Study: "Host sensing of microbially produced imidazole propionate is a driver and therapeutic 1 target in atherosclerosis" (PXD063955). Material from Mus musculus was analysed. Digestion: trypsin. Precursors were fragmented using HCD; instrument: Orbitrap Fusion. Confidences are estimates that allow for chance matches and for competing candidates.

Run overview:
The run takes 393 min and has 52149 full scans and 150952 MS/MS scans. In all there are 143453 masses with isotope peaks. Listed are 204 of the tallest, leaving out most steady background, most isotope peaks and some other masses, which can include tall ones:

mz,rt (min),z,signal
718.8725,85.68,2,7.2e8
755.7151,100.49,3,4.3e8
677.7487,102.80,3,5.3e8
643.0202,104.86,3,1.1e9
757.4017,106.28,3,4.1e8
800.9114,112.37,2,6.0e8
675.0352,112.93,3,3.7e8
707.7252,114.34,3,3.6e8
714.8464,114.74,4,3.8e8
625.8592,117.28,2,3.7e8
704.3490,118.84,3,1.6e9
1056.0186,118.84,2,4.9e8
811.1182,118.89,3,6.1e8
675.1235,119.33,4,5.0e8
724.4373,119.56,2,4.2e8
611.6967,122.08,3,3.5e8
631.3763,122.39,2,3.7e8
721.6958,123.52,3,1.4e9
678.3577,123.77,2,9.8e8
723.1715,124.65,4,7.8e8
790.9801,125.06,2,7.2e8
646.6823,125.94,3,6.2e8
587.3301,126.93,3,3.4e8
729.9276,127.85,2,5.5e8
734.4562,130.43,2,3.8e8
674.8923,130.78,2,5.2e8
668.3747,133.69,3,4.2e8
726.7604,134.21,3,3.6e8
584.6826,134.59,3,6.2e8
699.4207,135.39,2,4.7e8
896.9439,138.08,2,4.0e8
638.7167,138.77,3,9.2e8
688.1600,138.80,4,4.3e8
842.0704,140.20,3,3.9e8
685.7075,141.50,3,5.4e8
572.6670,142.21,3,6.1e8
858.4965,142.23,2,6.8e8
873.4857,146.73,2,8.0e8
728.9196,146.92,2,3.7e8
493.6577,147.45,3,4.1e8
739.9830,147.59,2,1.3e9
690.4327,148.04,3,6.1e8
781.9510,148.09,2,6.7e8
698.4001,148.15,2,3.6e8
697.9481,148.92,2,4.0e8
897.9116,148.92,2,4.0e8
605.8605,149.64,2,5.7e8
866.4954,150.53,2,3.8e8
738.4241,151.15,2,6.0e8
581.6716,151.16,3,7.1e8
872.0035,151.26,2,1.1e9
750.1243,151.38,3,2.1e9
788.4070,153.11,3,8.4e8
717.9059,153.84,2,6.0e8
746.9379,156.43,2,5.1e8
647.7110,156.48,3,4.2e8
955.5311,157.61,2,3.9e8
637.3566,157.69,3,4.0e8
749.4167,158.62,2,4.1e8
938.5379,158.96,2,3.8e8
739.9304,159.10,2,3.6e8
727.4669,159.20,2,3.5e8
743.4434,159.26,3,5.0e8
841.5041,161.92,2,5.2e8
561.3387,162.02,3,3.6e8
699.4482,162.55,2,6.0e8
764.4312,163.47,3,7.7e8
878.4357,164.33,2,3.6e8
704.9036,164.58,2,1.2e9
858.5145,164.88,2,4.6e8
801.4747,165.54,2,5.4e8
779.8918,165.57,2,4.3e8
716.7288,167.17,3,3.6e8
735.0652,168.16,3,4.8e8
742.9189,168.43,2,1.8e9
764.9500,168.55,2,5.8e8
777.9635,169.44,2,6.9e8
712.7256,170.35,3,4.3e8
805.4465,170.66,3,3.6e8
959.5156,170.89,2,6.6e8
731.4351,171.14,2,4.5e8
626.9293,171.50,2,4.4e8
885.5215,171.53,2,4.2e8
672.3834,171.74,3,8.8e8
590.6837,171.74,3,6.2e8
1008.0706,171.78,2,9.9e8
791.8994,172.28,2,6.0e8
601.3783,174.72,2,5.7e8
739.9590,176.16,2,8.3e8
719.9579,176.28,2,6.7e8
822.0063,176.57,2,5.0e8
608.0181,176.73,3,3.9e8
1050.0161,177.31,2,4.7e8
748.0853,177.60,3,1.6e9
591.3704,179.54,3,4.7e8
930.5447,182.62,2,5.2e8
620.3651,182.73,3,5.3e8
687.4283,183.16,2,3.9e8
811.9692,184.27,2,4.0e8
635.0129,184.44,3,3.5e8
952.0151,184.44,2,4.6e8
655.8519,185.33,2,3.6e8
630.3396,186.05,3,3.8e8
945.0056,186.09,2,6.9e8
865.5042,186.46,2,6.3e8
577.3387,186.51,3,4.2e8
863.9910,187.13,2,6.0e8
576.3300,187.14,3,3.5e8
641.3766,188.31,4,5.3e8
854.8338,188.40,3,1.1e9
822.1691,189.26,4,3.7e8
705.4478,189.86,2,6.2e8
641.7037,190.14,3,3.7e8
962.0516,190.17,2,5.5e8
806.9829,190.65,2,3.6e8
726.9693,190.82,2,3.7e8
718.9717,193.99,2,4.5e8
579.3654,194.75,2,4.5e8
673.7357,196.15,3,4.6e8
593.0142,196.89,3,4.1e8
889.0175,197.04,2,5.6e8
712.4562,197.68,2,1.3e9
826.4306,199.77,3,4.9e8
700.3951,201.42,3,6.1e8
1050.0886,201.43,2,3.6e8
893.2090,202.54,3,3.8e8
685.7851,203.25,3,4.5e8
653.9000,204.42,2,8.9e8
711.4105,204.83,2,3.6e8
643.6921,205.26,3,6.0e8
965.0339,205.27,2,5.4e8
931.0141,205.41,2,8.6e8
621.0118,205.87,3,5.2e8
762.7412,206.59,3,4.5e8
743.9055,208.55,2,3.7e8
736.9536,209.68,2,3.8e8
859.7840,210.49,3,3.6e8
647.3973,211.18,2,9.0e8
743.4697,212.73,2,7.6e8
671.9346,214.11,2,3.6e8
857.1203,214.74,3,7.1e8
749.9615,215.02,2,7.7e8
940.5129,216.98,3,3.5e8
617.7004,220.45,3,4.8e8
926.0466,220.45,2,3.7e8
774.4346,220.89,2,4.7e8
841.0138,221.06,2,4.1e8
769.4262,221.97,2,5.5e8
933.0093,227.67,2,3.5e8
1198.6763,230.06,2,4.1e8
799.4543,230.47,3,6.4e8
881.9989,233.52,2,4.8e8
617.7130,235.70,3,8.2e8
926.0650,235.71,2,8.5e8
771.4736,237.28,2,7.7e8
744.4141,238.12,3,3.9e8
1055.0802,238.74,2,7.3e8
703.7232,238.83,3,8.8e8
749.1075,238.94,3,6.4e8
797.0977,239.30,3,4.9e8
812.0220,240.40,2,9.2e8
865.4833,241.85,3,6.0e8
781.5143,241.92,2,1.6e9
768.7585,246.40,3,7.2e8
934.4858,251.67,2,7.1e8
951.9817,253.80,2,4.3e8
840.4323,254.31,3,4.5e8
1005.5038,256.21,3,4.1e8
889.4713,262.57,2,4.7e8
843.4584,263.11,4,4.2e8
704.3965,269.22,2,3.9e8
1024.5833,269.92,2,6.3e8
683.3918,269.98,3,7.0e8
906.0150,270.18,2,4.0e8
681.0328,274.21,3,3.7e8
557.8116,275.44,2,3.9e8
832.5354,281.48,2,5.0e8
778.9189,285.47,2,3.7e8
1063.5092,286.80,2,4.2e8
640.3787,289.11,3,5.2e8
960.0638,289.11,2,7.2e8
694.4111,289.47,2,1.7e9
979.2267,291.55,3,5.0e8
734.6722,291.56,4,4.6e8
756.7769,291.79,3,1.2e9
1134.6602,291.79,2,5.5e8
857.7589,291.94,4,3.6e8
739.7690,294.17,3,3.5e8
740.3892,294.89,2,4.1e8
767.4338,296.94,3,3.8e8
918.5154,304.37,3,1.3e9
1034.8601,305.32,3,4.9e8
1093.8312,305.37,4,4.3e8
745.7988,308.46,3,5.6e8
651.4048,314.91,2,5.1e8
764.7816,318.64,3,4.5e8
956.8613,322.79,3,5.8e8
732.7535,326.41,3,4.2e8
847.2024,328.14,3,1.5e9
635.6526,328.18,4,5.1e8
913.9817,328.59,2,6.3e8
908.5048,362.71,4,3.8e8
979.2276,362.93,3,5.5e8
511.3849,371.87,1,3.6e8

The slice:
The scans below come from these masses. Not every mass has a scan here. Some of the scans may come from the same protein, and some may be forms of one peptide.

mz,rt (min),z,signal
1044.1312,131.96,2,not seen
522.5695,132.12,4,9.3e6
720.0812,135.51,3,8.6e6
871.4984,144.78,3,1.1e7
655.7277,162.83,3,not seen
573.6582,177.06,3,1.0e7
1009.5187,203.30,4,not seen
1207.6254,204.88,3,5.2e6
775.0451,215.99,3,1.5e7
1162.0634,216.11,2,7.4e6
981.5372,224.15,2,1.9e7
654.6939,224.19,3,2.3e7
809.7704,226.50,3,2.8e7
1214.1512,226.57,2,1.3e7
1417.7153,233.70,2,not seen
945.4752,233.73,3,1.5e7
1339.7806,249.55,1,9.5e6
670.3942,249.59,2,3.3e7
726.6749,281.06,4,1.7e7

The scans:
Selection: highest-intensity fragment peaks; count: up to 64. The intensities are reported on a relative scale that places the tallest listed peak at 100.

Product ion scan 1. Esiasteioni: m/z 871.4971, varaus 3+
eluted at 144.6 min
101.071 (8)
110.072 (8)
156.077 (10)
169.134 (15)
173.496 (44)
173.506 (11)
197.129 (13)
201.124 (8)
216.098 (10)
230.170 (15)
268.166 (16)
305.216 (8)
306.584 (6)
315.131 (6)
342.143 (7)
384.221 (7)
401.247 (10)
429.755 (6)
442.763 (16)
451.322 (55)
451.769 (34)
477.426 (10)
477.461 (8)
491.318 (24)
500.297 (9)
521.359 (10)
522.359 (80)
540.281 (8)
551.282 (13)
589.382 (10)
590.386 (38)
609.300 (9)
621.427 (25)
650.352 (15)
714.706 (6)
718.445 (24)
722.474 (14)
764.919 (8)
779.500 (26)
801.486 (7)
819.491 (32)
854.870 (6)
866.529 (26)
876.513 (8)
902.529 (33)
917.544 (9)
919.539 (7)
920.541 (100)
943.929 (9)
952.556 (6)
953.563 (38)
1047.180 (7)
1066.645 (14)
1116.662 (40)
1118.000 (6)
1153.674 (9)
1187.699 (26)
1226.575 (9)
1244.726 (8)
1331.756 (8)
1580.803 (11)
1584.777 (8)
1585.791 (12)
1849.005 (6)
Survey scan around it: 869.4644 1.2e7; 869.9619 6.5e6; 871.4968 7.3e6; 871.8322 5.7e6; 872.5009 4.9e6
Potential peptides: {"[TMTpro]-SVVQTTPVAGSQSLSSGTVAK[TMTpro]": "99%"}
Protein: Serine/arginine repetitive matrix protein 2 (Srrm2, Q8BTI8)
Explained peaks: immonium Q (101.071), int PV-CO (169.134), int PV (197.129), int SL (201.124), int SQ (216.098), int PVA (268.166), cleaved tag (305.216), y1 (451.322), b2 (491.318), y2 (522.359), int PVAGSQ (540.281), b3 (590.386), y3 (621.427), b4 (718.445), y4 (722.474), y5 (779.500), b5-H2O (801.486), b5 (819.491), y6 (866.529), b6-H2O (902.529), b6 (920.541), y7 (953.563), y8 (1066.645), b8 (1116.662), y9 (1153.674), b9 (1187.699), b10 (1244.726), b11 (1331.756)

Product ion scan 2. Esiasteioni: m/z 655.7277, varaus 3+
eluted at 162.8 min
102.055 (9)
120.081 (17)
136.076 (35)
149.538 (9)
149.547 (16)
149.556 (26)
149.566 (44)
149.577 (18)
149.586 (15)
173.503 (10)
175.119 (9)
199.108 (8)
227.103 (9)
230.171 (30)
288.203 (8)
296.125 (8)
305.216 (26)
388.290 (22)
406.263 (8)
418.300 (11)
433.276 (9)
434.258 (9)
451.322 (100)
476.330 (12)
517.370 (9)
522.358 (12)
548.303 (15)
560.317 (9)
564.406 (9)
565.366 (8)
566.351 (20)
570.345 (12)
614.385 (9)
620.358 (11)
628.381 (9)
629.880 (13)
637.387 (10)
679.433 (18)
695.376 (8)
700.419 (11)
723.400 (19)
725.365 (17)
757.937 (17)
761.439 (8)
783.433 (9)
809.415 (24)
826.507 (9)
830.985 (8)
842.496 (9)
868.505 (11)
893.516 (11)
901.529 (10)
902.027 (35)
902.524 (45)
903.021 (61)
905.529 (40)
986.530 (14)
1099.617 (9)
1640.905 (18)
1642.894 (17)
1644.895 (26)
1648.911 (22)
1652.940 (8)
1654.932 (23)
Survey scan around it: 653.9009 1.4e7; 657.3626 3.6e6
Potential peptides: {"[TMTpro]-EK[TMTpro]LC[Carbamidomethyl]FLDK[TMTpro]": "99%"}
Protein: Very-long-chain enoyl-CoA reductase (Tecr, Q9CY27)
Explained peaks: immonium E (102.055), immonium F (120.081), cleaved tag (305.216), a1 (406.263), b1 (434.258), y1 (451.322), y2 (566.351), b4++ (570.345), y3 (679.433), b6++ (700.419), b7++ (757.937), y4 (826.507), y5 (986.530), y6 (1099.617)

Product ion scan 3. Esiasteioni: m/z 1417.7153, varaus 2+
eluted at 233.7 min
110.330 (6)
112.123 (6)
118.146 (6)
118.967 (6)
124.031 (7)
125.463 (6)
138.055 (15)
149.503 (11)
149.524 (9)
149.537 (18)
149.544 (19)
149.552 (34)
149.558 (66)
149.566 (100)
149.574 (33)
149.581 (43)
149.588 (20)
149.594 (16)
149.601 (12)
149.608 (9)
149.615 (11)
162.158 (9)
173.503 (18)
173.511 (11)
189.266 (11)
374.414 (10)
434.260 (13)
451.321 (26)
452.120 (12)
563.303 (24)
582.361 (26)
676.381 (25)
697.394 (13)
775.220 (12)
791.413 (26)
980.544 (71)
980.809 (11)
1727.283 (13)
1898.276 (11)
Potential peptides: {"[TMTpro]-EELN[Deamidated]GSFLNQTEADPSVDMK[TMTpro] picked at isotope +1": "85%"}
Protein: Serine/arginine repetitive matrix protein 2 (Srrm2, Q8BTI8)
Explained peaks: b1 (434.260), y1 (451.321), b2 (563.303), y2 (582.361), b3 (676.381), y3 (697.394), b4 (791.413), y6 (980.544)

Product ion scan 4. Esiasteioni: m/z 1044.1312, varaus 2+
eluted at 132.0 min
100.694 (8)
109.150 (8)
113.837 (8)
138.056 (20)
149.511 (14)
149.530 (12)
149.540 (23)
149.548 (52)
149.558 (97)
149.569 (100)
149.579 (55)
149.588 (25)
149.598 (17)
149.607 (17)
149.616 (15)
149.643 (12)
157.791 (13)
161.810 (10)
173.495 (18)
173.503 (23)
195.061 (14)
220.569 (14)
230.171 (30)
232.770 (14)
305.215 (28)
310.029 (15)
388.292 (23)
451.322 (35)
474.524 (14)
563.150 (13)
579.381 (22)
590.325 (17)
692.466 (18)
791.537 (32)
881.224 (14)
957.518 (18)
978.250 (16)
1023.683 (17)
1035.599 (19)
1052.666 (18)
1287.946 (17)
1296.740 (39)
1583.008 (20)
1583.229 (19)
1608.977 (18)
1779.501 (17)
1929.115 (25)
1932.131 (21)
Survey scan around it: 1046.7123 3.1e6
Potential peptides: {"[TMTpro]-SLK[TMTpro]DEDVLQK[TMTpro]": "99%"}
Protein: Very-long-chain enoyl-CoA reductase (Tecr, Q9CY27)
Explained peaks: cleaved tag (305.215), y1 (451.322), y2 (579.381), y3 (692.466), y4 (791.537), y6 (1035.599), b4 (1052.666), b6 (1296.740)

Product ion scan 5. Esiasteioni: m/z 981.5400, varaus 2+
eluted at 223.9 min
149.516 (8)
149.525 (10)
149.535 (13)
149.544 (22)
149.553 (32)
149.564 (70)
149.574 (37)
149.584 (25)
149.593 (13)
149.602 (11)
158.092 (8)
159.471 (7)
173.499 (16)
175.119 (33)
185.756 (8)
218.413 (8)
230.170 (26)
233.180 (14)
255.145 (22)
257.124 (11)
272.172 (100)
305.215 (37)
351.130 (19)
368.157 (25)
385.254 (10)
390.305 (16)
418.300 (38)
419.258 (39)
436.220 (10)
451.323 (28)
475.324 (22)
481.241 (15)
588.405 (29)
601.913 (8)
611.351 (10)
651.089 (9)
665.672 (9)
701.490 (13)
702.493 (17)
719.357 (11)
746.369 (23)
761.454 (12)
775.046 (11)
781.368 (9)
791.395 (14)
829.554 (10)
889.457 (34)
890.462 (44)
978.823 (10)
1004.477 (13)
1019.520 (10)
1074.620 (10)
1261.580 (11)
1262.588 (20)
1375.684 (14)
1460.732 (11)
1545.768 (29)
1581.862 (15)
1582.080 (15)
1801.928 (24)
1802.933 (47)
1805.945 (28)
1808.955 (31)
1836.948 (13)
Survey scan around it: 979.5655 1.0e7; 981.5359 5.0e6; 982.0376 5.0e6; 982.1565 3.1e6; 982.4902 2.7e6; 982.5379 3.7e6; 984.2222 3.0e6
Potential peptides: {"[TMTpro]-LGLIQEDVASSC[Carbamidomethyl]IPR": "99%"}
Protein: Serine/arginine repetitive matrix protein 2 (Srrm2, Q8BTI8)
Explained peaks: y1-NH3 (158.092), y1 (175.119), y2-NH3 (255.145), y2 (272.172), cleaved tag (305.215), y3 (385.254), a1 (390.305), b1 (418.300), y8-H2O++ (436.220), b2 (475.324), b3 (588.405), b4 (701.490), y6 (719.357), b5 (829.554), y8 (889.457), y9 (1004.477), y11 (1261.580)

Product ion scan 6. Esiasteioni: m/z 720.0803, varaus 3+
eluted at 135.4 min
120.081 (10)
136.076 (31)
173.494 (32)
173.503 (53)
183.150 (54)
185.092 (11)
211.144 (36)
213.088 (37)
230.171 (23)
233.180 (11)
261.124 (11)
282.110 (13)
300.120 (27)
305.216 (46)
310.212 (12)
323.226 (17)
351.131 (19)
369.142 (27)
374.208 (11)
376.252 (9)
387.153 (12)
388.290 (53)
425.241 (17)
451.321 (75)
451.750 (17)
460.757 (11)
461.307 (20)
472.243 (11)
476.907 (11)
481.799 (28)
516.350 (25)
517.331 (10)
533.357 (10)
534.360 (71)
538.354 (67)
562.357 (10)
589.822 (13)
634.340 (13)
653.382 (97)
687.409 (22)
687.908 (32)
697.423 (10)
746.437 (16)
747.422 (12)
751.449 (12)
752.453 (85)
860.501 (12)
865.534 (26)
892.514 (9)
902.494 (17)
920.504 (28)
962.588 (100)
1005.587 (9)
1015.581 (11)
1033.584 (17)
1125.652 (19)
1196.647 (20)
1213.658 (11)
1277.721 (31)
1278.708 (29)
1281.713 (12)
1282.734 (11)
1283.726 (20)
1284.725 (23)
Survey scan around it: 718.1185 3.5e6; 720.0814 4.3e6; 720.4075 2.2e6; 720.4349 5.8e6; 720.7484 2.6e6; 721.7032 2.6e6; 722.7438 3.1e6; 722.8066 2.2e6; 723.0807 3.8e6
Potential peptides: {"TK[TMTpro]PDSSIYPLVDSK[TMTpro]": "99%"}
Protein: Serine/arginine repetitive matrix protein 2 (Srrm2, Q8BTI8)
Explained peaks: immonium Y (136.076), int PL-CO (183.150), int PD-CO (185.092), int PL (211.144), int PD (213.088), int YP (261.124), int PDS-H2O (282.110), int PDS (300.120), cleaved tag (305.216), int PLV (310.212), int IYP (374.208), int PDSS (387.153), int PLVD (425.241), y1 (451.321), b6-H2O++ (451.750), b6++ (460.757), y6++ (481.799), b2-H2O (516.350), b2-NH3 (517.331), b2 (534.360), y2 (538.354), b8-H2O++ (589.822), y3 (653.382), b4 (746.437), y4 (752.453), y5 (865.534), a6 (892.514), b6-H2O (902.494), b6 (920.504), y6 (962.588), a7 (1005.587), b7-H2O (1015.581), b7 (1033.584), y7 (1125.652), b8 (1196.647)

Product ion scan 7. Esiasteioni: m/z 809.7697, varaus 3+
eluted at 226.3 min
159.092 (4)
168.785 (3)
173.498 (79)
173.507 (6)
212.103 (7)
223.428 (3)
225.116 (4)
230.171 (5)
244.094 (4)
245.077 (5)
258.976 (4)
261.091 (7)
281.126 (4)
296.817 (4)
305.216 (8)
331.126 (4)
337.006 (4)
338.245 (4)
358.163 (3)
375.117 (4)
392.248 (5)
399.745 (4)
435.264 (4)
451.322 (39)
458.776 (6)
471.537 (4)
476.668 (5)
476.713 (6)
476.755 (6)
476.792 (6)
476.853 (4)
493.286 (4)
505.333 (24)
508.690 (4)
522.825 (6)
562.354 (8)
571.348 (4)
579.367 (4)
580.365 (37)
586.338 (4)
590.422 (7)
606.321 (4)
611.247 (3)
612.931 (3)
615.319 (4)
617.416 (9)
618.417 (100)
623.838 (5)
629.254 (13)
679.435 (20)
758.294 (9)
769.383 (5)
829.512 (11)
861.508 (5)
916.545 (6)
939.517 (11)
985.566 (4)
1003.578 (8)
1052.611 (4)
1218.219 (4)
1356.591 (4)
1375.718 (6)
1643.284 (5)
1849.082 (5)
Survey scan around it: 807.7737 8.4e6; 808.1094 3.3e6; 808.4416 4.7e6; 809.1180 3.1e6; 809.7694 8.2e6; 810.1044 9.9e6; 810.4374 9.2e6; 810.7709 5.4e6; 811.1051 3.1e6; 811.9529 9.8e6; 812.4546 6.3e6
Potential peptides: {"[TMTpro]-SLLPNSSQDELMEVEK[TMTpro]": "99%"}
Protein: Serine/arginine repetitive matrix protein 2 (Srrm2, Q8BTI8)
Explained peaks: int PN (212.103), int QD (244.094), int DE (245.077), int ME (261.091), cleaved tag (305.216), int SQD (331.126), int DEL (358.163), b1 (392.248), y1 (451.322), b2 (505.333), y2-H2O (562.354), y2 (580.365), a3 (590.422), b3 (618.417), int PNSSQD (629.254), y3 (679.435), b5 (829.512), b6 (916.545), y5 (939.517), b7-H2O (985.566), b7 (1003.578), y6 (1052.611), b10 (1375.718)

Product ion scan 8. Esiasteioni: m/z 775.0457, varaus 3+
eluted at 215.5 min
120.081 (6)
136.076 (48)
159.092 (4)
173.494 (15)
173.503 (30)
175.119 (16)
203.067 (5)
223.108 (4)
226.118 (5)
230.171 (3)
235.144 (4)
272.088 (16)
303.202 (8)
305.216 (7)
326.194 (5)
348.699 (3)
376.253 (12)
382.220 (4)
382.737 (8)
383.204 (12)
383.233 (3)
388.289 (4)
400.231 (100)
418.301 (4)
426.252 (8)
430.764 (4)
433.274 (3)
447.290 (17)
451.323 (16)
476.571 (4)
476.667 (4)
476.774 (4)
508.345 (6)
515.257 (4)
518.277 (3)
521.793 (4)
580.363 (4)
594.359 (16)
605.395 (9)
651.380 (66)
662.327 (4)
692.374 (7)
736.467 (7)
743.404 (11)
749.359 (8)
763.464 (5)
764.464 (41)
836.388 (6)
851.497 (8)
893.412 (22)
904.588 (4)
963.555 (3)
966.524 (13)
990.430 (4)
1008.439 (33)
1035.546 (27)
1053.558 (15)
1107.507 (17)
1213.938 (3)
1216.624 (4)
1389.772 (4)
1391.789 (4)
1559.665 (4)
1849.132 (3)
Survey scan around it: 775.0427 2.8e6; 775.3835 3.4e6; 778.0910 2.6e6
Potential peptides: {"[TMTpro]-AAFGISDSYVDGSSFDPQR": "99%"}
Protein: Serine/arginine repetitive matrix protein 2 (Srrm2, Q8BTI8)
Explained peaks: immonium F (120.081), immonium Y (136.076), y1 (175.119), int SD (203.067), int PQ (226.118), cleaved tag (305.216), b1 (376.253), y3-H2O (382.220), y3-NH3 (383.204), y3 (400.231), b2 (447.290), y4 (515.257), b3 (594.359), b4 (651.380), y5 (662.327), a5 (736.467), y6 (749.359), b5 (764.464), y7 (836.388), b6 (851.497), y8 (893.412), b7 (966.524), y9-H2O (990.430), y9 (1008.439), b8-H2O (1035.546), b8 (1053.558), y10 (1107.507), b9 (1216.624), y14 (1559.665)

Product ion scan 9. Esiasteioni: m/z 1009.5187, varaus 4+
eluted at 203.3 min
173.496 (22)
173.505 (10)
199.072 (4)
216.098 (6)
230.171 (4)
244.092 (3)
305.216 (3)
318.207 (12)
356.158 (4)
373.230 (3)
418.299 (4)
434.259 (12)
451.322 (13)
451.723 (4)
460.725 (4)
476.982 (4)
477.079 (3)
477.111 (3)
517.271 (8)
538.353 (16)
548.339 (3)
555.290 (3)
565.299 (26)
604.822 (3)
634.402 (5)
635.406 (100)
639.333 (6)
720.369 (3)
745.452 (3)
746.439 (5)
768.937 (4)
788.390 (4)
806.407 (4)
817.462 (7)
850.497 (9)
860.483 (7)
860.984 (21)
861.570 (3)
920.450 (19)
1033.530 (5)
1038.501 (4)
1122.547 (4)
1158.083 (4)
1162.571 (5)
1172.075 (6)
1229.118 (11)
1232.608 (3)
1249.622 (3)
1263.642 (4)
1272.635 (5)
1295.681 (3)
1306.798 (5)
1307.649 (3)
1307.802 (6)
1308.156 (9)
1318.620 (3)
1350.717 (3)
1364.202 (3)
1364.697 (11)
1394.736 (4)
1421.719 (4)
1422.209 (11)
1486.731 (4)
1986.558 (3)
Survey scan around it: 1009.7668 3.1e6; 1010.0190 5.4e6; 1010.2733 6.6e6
Potential peptides: {"[TMTpro]-EMPGSNIESSPEVEERPAVLSALDQSQSQPSK[TMTpro]": "99%"}
Protein: Serine/arginine repetitive matrix protein 2 (Srrm2, Q8BTI8)
Explained peaks: int QS (216.098), int DQ (244.092), cleaved tag (305.216), y3++ (318.207), int PGSN (356.158), y4-H2O++ (373.230), b1 (434.259), y1 (451.322), y2 (538.353), b2 (565.299), y3 (635.406), y4-H2O (745.452), y4-NH3 (746.439), b5-H2O (788.390), b5 (806.407), y5 (850.497), b6 (920.450), b7 (1033.530), b16++ (1038.501), b18++ (1122.547), b8 (1162.571), b19++ (1172.075), b22++ (1307.649), b22++ isotope (1308.156), b10-H2O (1318.620), b23++ (1364.202), b23++ isotope (1364.697), b24++ (1421.719), b24++ isotope (1422.209)

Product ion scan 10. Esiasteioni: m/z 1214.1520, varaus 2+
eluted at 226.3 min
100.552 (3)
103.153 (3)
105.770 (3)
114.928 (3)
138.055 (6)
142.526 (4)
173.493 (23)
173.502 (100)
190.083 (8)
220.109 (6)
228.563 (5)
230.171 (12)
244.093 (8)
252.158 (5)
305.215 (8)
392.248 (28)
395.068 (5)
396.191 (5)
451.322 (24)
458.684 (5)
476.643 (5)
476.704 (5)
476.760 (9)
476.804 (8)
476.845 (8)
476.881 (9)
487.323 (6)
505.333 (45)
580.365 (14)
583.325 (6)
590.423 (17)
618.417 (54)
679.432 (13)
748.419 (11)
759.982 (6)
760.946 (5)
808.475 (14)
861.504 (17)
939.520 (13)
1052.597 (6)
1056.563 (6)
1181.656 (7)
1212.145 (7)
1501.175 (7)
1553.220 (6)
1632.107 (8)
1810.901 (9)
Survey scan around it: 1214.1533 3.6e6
Same neutral mass as scan 7, at another charge and at about the same time. The peaks in common include that scan's b1, b2, b3, y1, y2, y3, y5 and y6.
Potential peptides: {"[TMTpro]-SLLPNSSQDELMEVEK[TMTpro]": "99%"}
Protein: Serine/arginine repetitive matrix protein 2 (Srrm2, Q8BTI8)
Explained peaks: int QD (244.093), cleaved tag (305.215), b1 (392.248), y1 (451.322), b2-H2O (487.323), b2 (505.333), y2 (580.365), a3 (590.423), b3 (618.417), y3 (679.432), y4 (808.475), y5 (939.520), y6 (1052.597), y7 (1181.656)

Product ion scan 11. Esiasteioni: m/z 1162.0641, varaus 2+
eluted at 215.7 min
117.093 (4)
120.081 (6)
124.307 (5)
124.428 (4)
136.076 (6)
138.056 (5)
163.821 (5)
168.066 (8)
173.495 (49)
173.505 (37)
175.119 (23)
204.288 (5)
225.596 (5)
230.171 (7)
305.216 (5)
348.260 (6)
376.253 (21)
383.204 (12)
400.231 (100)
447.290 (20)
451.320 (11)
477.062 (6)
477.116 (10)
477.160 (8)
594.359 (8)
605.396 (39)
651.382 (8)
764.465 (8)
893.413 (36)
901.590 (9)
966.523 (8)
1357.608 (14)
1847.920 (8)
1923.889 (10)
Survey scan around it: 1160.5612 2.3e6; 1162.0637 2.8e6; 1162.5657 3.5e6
The same neutral mass as scan 8, in a different charge state and at about the same time. The peaks in common include that scan's b2, b3, b4, b5, b7, y1, y3 and y8.
Potential peptides: {"[TMTpro]-AAFGISDSYVDGSSFDPQR": "99%"}
Protein: Serine/arginine repetitive matrix protein 2 (Srrm2, Q8BTI8)
Explained peaks: immonium F (120.081), immonium Y (136.076), y1 (175.119), cleaved tag (305.216), a1 (348.260), b1 (376.253), y3-NH3 (383.204), y3 (400.231), b2 (447.290), b3 (594.359), b4 (651.382), b5 (764.465), y8 (893.413), b7 (966.523), y12 (1357.608), b16 (1923.889)

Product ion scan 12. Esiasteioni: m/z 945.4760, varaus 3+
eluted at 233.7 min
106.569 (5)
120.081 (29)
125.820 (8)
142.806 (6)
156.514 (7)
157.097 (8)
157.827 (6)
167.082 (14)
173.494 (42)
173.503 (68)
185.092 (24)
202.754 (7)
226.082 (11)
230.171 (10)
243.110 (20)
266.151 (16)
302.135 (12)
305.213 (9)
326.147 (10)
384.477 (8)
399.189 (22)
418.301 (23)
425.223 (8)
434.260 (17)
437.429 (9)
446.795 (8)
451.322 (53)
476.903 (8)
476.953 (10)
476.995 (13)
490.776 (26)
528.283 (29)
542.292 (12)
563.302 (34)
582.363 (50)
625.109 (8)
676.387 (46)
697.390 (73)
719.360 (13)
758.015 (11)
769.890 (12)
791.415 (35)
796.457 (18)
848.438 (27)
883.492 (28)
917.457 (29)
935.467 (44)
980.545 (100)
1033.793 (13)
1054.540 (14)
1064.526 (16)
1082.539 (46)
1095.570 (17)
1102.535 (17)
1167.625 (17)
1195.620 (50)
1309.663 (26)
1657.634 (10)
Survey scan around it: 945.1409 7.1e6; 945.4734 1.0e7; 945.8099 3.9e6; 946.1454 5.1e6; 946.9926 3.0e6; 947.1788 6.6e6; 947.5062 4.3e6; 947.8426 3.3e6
Potential peptides: {"[TMTpro]-EELN[Deamidated]GSFLNQTEADPSVDMK[TMTpro] picked at isotope +1": "90%"}
Protein: Serine/arginine repetitive matrix protein 2 (Srrm2, Q8BTI8)
Explained peaks: immonium F (120.081), int PS-CO (157.097), int PS-H2O (167.082), int PS (185.092), int NQ (243.110), int TEA (302.135), cleaved tag (305.213), int DPSV (399.189), b1 (434.260), y1 (451.322), y6++ (490.776), b2 (563.302), y2 (582.363), b3 (676.387), y3 (697.390), b4 (791.415), y4 (796.457), b5 (848.438), y5 (883.492), b6-H2O (917.457), b6 (935.467), y6 (980.545), a7 (1054.540), b7-H2O (1064.526), b7 (1082.539), y7 (1095.570), a8 (1167.625), b8 (1195.620), b9 (1309.663)

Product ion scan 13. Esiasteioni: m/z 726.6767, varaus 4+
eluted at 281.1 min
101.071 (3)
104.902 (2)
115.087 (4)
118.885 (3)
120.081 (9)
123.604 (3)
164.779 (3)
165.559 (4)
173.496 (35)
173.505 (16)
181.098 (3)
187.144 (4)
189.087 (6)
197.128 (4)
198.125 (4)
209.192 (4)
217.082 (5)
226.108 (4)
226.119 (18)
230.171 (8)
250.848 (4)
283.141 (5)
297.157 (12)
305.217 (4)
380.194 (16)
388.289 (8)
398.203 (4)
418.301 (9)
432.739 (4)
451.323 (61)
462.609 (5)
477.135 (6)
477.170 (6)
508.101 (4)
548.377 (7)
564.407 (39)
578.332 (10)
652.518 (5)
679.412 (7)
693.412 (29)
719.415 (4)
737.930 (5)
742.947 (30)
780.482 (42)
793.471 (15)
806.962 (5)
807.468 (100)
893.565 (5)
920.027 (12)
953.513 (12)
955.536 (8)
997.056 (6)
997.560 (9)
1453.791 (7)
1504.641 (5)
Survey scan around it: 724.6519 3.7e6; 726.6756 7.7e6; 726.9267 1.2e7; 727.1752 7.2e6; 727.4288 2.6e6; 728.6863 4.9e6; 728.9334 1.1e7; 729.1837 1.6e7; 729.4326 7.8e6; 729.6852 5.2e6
Potential peptides: {"[TMTpro]-LC[Carbamidomethyl]FLDK[TMTpro]VEPQATISEIK[TMTpro]": "99%"}
Protein: Very-long-chain enoyl-CoA reductase (Tecr, Q9CY27)
Explained peaks: immonium Q (101.071), immonium F (120.081), int SE-CO (189.087), int PQ-CO (198.125), int SE (217.082), int PQ (226.119), int PQA (297.157), cleaved tag (305.217), int PQAT (398.203), b1 (418.301), y1 (451.323), y2 (564.407), b2 (578.332), b6++ (693.412), b7++ (742.947), y4 (780.482), b8++ (807.468), y5 (893.565), b10++ (920.027), b5 (953.513), b11++ (955.536), b12-H2O++ (997.056), b12-NH3++ (997.560)

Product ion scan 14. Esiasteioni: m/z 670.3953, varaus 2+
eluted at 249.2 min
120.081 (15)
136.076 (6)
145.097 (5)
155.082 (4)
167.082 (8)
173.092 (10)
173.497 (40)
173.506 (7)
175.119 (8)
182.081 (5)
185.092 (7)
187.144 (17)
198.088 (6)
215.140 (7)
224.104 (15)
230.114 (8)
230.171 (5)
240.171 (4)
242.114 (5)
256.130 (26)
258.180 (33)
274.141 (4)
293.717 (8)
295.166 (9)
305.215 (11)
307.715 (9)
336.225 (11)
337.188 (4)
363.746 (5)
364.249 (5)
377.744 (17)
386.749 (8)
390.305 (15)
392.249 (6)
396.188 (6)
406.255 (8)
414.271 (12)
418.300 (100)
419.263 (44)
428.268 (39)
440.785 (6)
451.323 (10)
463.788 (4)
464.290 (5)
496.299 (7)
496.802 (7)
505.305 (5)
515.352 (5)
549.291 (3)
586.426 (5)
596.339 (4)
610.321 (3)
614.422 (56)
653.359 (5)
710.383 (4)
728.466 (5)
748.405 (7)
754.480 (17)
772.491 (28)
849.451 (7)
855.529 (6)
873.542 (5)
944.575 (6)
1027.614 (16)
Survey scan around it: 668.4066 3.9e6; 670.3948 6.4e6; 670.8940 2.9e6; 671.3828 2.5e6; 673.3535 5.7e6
Potential peptides: {"[TMTpro]-LPVGTTATLY": "99%"}
Protein: Very-long-chain enoyl-CoA reductase (Tecr, Q9CY27)
Explained peaks: immonium Y (136.076), y1 (182.081), int TTA-H2O (256.130), int TTA (274.141), y2 (295.166), cleaved tag (305.215), a1 (390.305), b1 (418.300), b2 (515.352), a3 (586.426), b3 (614.422), b5-H2O (754.480), b5 (772.491), b6-H2O (855.529), b6 (873.542), b7 (944.575), b8-H2O (1027.614)

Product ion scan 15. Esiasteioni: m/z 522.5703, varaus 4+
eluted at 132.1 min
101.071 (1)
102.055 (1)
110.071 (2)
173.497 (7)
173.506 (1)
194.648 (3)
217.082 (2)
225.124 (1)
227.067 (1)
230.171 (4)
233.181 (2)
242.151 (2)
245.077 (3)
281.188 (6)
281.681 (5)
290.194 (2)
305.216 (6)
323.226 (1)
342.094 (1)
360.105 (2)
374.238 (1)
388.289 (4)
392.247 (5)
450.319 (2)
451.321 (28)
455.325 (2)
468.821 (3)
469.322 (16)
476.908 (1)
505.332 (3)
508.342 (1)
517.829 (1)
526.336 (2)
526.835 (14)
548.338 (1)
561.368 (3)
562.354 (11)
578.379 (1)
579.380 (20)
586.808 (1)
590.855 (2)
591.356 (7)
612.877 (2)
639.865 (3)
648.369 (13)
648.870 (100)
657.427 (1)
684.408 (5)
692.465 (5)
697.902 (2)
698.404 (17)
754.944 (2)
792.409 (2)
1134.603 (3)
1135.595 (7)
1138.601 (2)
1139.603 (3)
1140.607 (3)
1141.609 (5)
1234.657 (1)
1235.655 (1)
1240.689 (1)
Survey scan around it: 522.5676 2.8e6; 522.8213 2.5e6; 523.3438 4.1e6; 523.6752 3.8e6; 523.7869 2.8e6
The same neutral mass as scan 4, at another charge and at about the same time. Recurring here: scan 4's y1, y2 and y3.
Potential peptides: {"[TMTpro]-SLK[TMTpro]DEDVLQK[TMTpro]": "99%"}
Protein: Very-long-chain enoyl-CoA reductase (Tecr, Q9CY27)
Explained peaks: immonium Q (101.071), immonium E (102.055), int DE-CO (217.082), int DE-H2O (227.067), int LQ (242.151), int DE (245.077), y2-NH3++ (281.681), y2++ (290.194), cleaved tag (305.216), int DED-H2O (342.094), int DED (360.105), b1 (392.247), y1 (451.321), b3++ (469.322), b2 (505.332), b4-H2O++ (517.829), b4++ (526.835), int K[TMTpro]D (548.338), y2-H2O (561.368), y2-NH3 (562.354), y2 (579.380), b5++ (591.356), b6-H2O++ (639.865), b6++ (648.870), y3 (692.465), b7++ (698.404), b8++ (754.944), int K[TMTpro]DED (792.409)

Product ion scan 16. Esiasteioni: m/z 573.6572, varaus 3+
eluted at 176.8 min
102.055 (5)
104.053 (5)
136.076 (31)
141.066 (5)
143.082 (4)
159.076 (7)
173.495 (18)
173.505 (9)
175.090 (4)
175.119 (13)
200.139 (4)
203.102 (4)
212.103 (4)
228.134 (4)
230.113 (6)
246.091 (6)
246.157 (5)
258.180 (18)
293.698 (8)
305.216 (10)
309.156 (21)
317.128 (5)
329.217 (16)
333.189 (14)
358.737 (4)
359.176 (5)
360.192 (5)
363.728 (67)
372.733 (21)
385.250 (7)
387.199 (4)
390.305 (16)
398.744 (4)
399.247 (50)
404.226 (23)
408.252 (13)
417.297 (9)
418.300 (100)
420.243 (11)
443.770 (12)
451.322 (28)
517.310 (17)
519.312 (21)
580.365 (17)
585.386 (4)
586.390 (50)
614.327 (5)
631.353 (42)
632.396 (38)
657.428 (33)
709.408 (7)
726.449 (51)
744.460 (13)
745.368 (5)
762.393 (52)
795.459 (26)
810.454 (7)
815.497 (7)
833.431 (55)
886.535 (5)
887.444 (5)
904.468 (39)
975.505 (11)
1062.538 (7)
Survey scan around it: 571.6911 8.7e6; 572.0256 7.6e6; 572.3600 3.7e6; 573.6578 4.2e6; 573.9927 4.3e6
Potential peptides: {"[TMTpro]-IPAASAAAMNLASAR": "99%"}
Protein: Serine/arginine repetitive matrix protein 2 (Srrm2, Q8BTI8)
Explained peaks: immonium M (104.053), int AS-H2O (141.066), int AA (143.082), int AS (159.076), y1 (175.119), int NL-CO (200.139), int AAS-H2O (212.103), int NL (228.134), int AAS (230.113), int MN (246.091), y2 (246.157), cleaved tag (305.216), int AMN (317.128), y3 (333.189), int MNL (359.176), y4-NH3 (387.199), a1 (390.305), y4 (404.226), b1 (418.300), y5 (517.310), b3 (586.390), y6-NH3 (614.327), y6 (631.353), b4 (657.428), b5-H2O (726.449), b5 (744.460), y7-NH3 (745.368), y7 (762.393), b6 (815.497), y8 (833.431), b7 (886.535), y9-NH3 (887.444), y9 (904.468), y10 (975.505), y11 (1062.538)

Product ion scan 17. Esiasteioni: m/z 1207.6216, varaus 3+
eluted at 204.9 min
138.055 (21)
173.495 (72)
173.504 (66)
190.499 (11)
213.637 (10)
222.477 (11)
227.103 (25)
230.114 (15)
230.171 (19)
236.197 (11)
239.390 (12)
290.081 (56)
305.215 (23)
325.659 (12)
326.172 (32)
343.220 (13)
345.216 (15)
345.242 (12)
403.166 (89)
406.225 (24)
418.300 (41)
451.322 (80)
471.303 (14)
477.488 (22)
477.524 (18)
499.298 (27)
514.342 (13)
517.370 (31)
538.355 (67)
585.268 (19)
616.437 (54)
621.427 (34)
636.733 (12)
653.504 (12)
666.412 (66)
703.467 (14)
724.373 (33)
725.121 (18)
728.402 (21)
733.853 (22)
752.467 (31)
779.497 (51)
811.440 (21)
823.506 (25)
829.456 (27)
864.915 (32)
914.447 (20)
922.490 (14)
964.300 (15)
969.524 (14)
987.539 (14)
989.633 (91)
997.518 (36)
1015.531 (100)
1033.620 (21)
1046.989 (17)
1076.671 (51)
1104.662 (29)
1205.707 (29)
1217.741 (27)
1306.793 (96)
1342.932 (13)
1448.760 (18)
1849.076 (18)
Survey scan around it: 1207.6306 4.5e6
Potential peptides: {"[TMTpro]-GHTQTWPDTSSPEVMQTQVESPLLQSK[TMTpro] picked at isotope +1": "70%", "[TMTpro]-GHTQTWPDTSSPEVMQ[Deamidated]TQVESPLLQSK[TMTpro]": "15%", "[TMTpro]-GHTQTWPDTSSPEVMQTQ[Deamidated]VESPLLQSK[TMTpro]": "10%"}
The 1 Da shift has two readings: isotope or deamidation.
Protein: Serine/arginine repetitive matrix protein 2 (Srrm2, Q8BTI8)
Explained peaks for the leading candidate: cleaved tag (305.215), int PEV (326.172), b5-H2O++ (406.225), y1 (451.322), a2 (471.303), b2 (499.298), y2 (538.355), int PEVMQ (585.268), y3 (666.412), b4 (728.402), y4 (779.497), b5-H2O (811.440), b5 (829.456), b13++ (864.915), b14++ (914.447), a6 (987.539), y6 (989.633), b6-H2O (997.518), b6 (1015.531), y7 (1076.671), y8 (1205.707)

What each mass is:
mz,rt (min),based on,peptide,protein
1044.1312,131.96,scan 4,[TMTpro]-SLK[TMTpro]DEDVLQK[TMTpro],Tecr
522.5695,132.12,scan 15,[TMTpro]-SLK[TMTpro]DEDVLQK[TMTpro],Tecr
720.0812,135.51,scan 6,TK[TMTpro]PDSSIYPLVDSK[TMTpro],Srrm2
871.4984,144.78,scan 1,[TMTpro]-SVVQTTPVAGSQSLSSGTVAK[TMTpro],Srrm2
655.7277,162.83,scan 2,[TMTpro]-EK[TMTpro]LC[Carbamidomethyl]FLDK[TMTpro],Tecr
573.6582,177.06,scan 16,[TMTpro]-IPAASAAAMNLASAR,Srrm2
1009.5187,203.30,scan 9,[TMTpro]-EMPGSNIESSPEVEERPAVLSALDQSQSQPSK[TMTpro],Srrm2
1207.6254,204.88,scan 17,[TMTpro]-GHTQTWPDTSSPEVMQTQVESPLLQSK[TMTpro] picked at isotope +1 (uncertain),Srrm2
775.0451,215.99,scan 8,[TMTpro]-AAFGISDSYVDGSSFDPQR,Srrm2
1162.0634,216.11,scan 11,[TMTpro]-AAFGISDSYVDGSSFDPQR,Srrm2
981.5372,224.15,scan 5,[TMTpro]-LGLIQEDVASSC[Carbamidomethyl]IPR,Srrm2
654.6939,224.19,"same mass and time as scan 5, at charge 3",[TMTpro]-LGLIQEDVASSC[Carbamidomethyl]IPR,Srrm2
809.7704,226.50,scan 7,[TMTpro]-SLLPNSSQDELMEVEK[TMTpro],Srrm2
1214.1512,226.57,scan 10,[TMTpro]-SLLPNSSQDELMEVEK[TMTpro],Srrm2
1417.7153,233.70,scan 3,[TMTpro]-EELN[Deamidated]GSFLNQTEADPSVDMK[TMTpro] picked at isotope +1,Srrm2
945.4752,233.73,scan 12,[TMTpro]-EELN[Deamidated]GSFLNQTEADPSVDMK[TMTpro] picked at isotope +1,Srrm2
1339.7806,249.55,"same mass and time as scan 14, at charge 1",[TMTpro]-LPVGTTATLY,Tecr
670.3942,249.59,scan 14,[TMTpro]-LPVGTTATLY,Tecr
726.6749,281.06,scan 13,[TMTpro]-LC[Carbamidomethyl]FLDK[TMTpro]VEPQATISEIK[TMTpro],Tecr

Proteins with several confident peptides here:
- Scans 1, 3, 5, 6, 7, 8, 9, 10, 11, 12, 16 and 17: 9 peptides of Serine/arginine repetitive matrix protein 2 (Srrm2, Q8BTI8). These scans cover residues 137-155, 1028-1054, 1103-1116, 1133-1147, 1188-1203, 1221-1252, 1310-1329, 2184-2198 and 2416-2436 of its 2703 residues.
- Scans 2, 4, 13, 14 and 15: 4 peptides of Very-long-chain enoyl-CoA reductase (Tecr, Q9CY27). These scans cover residues 15-33 and 58-77 of its 308 residues.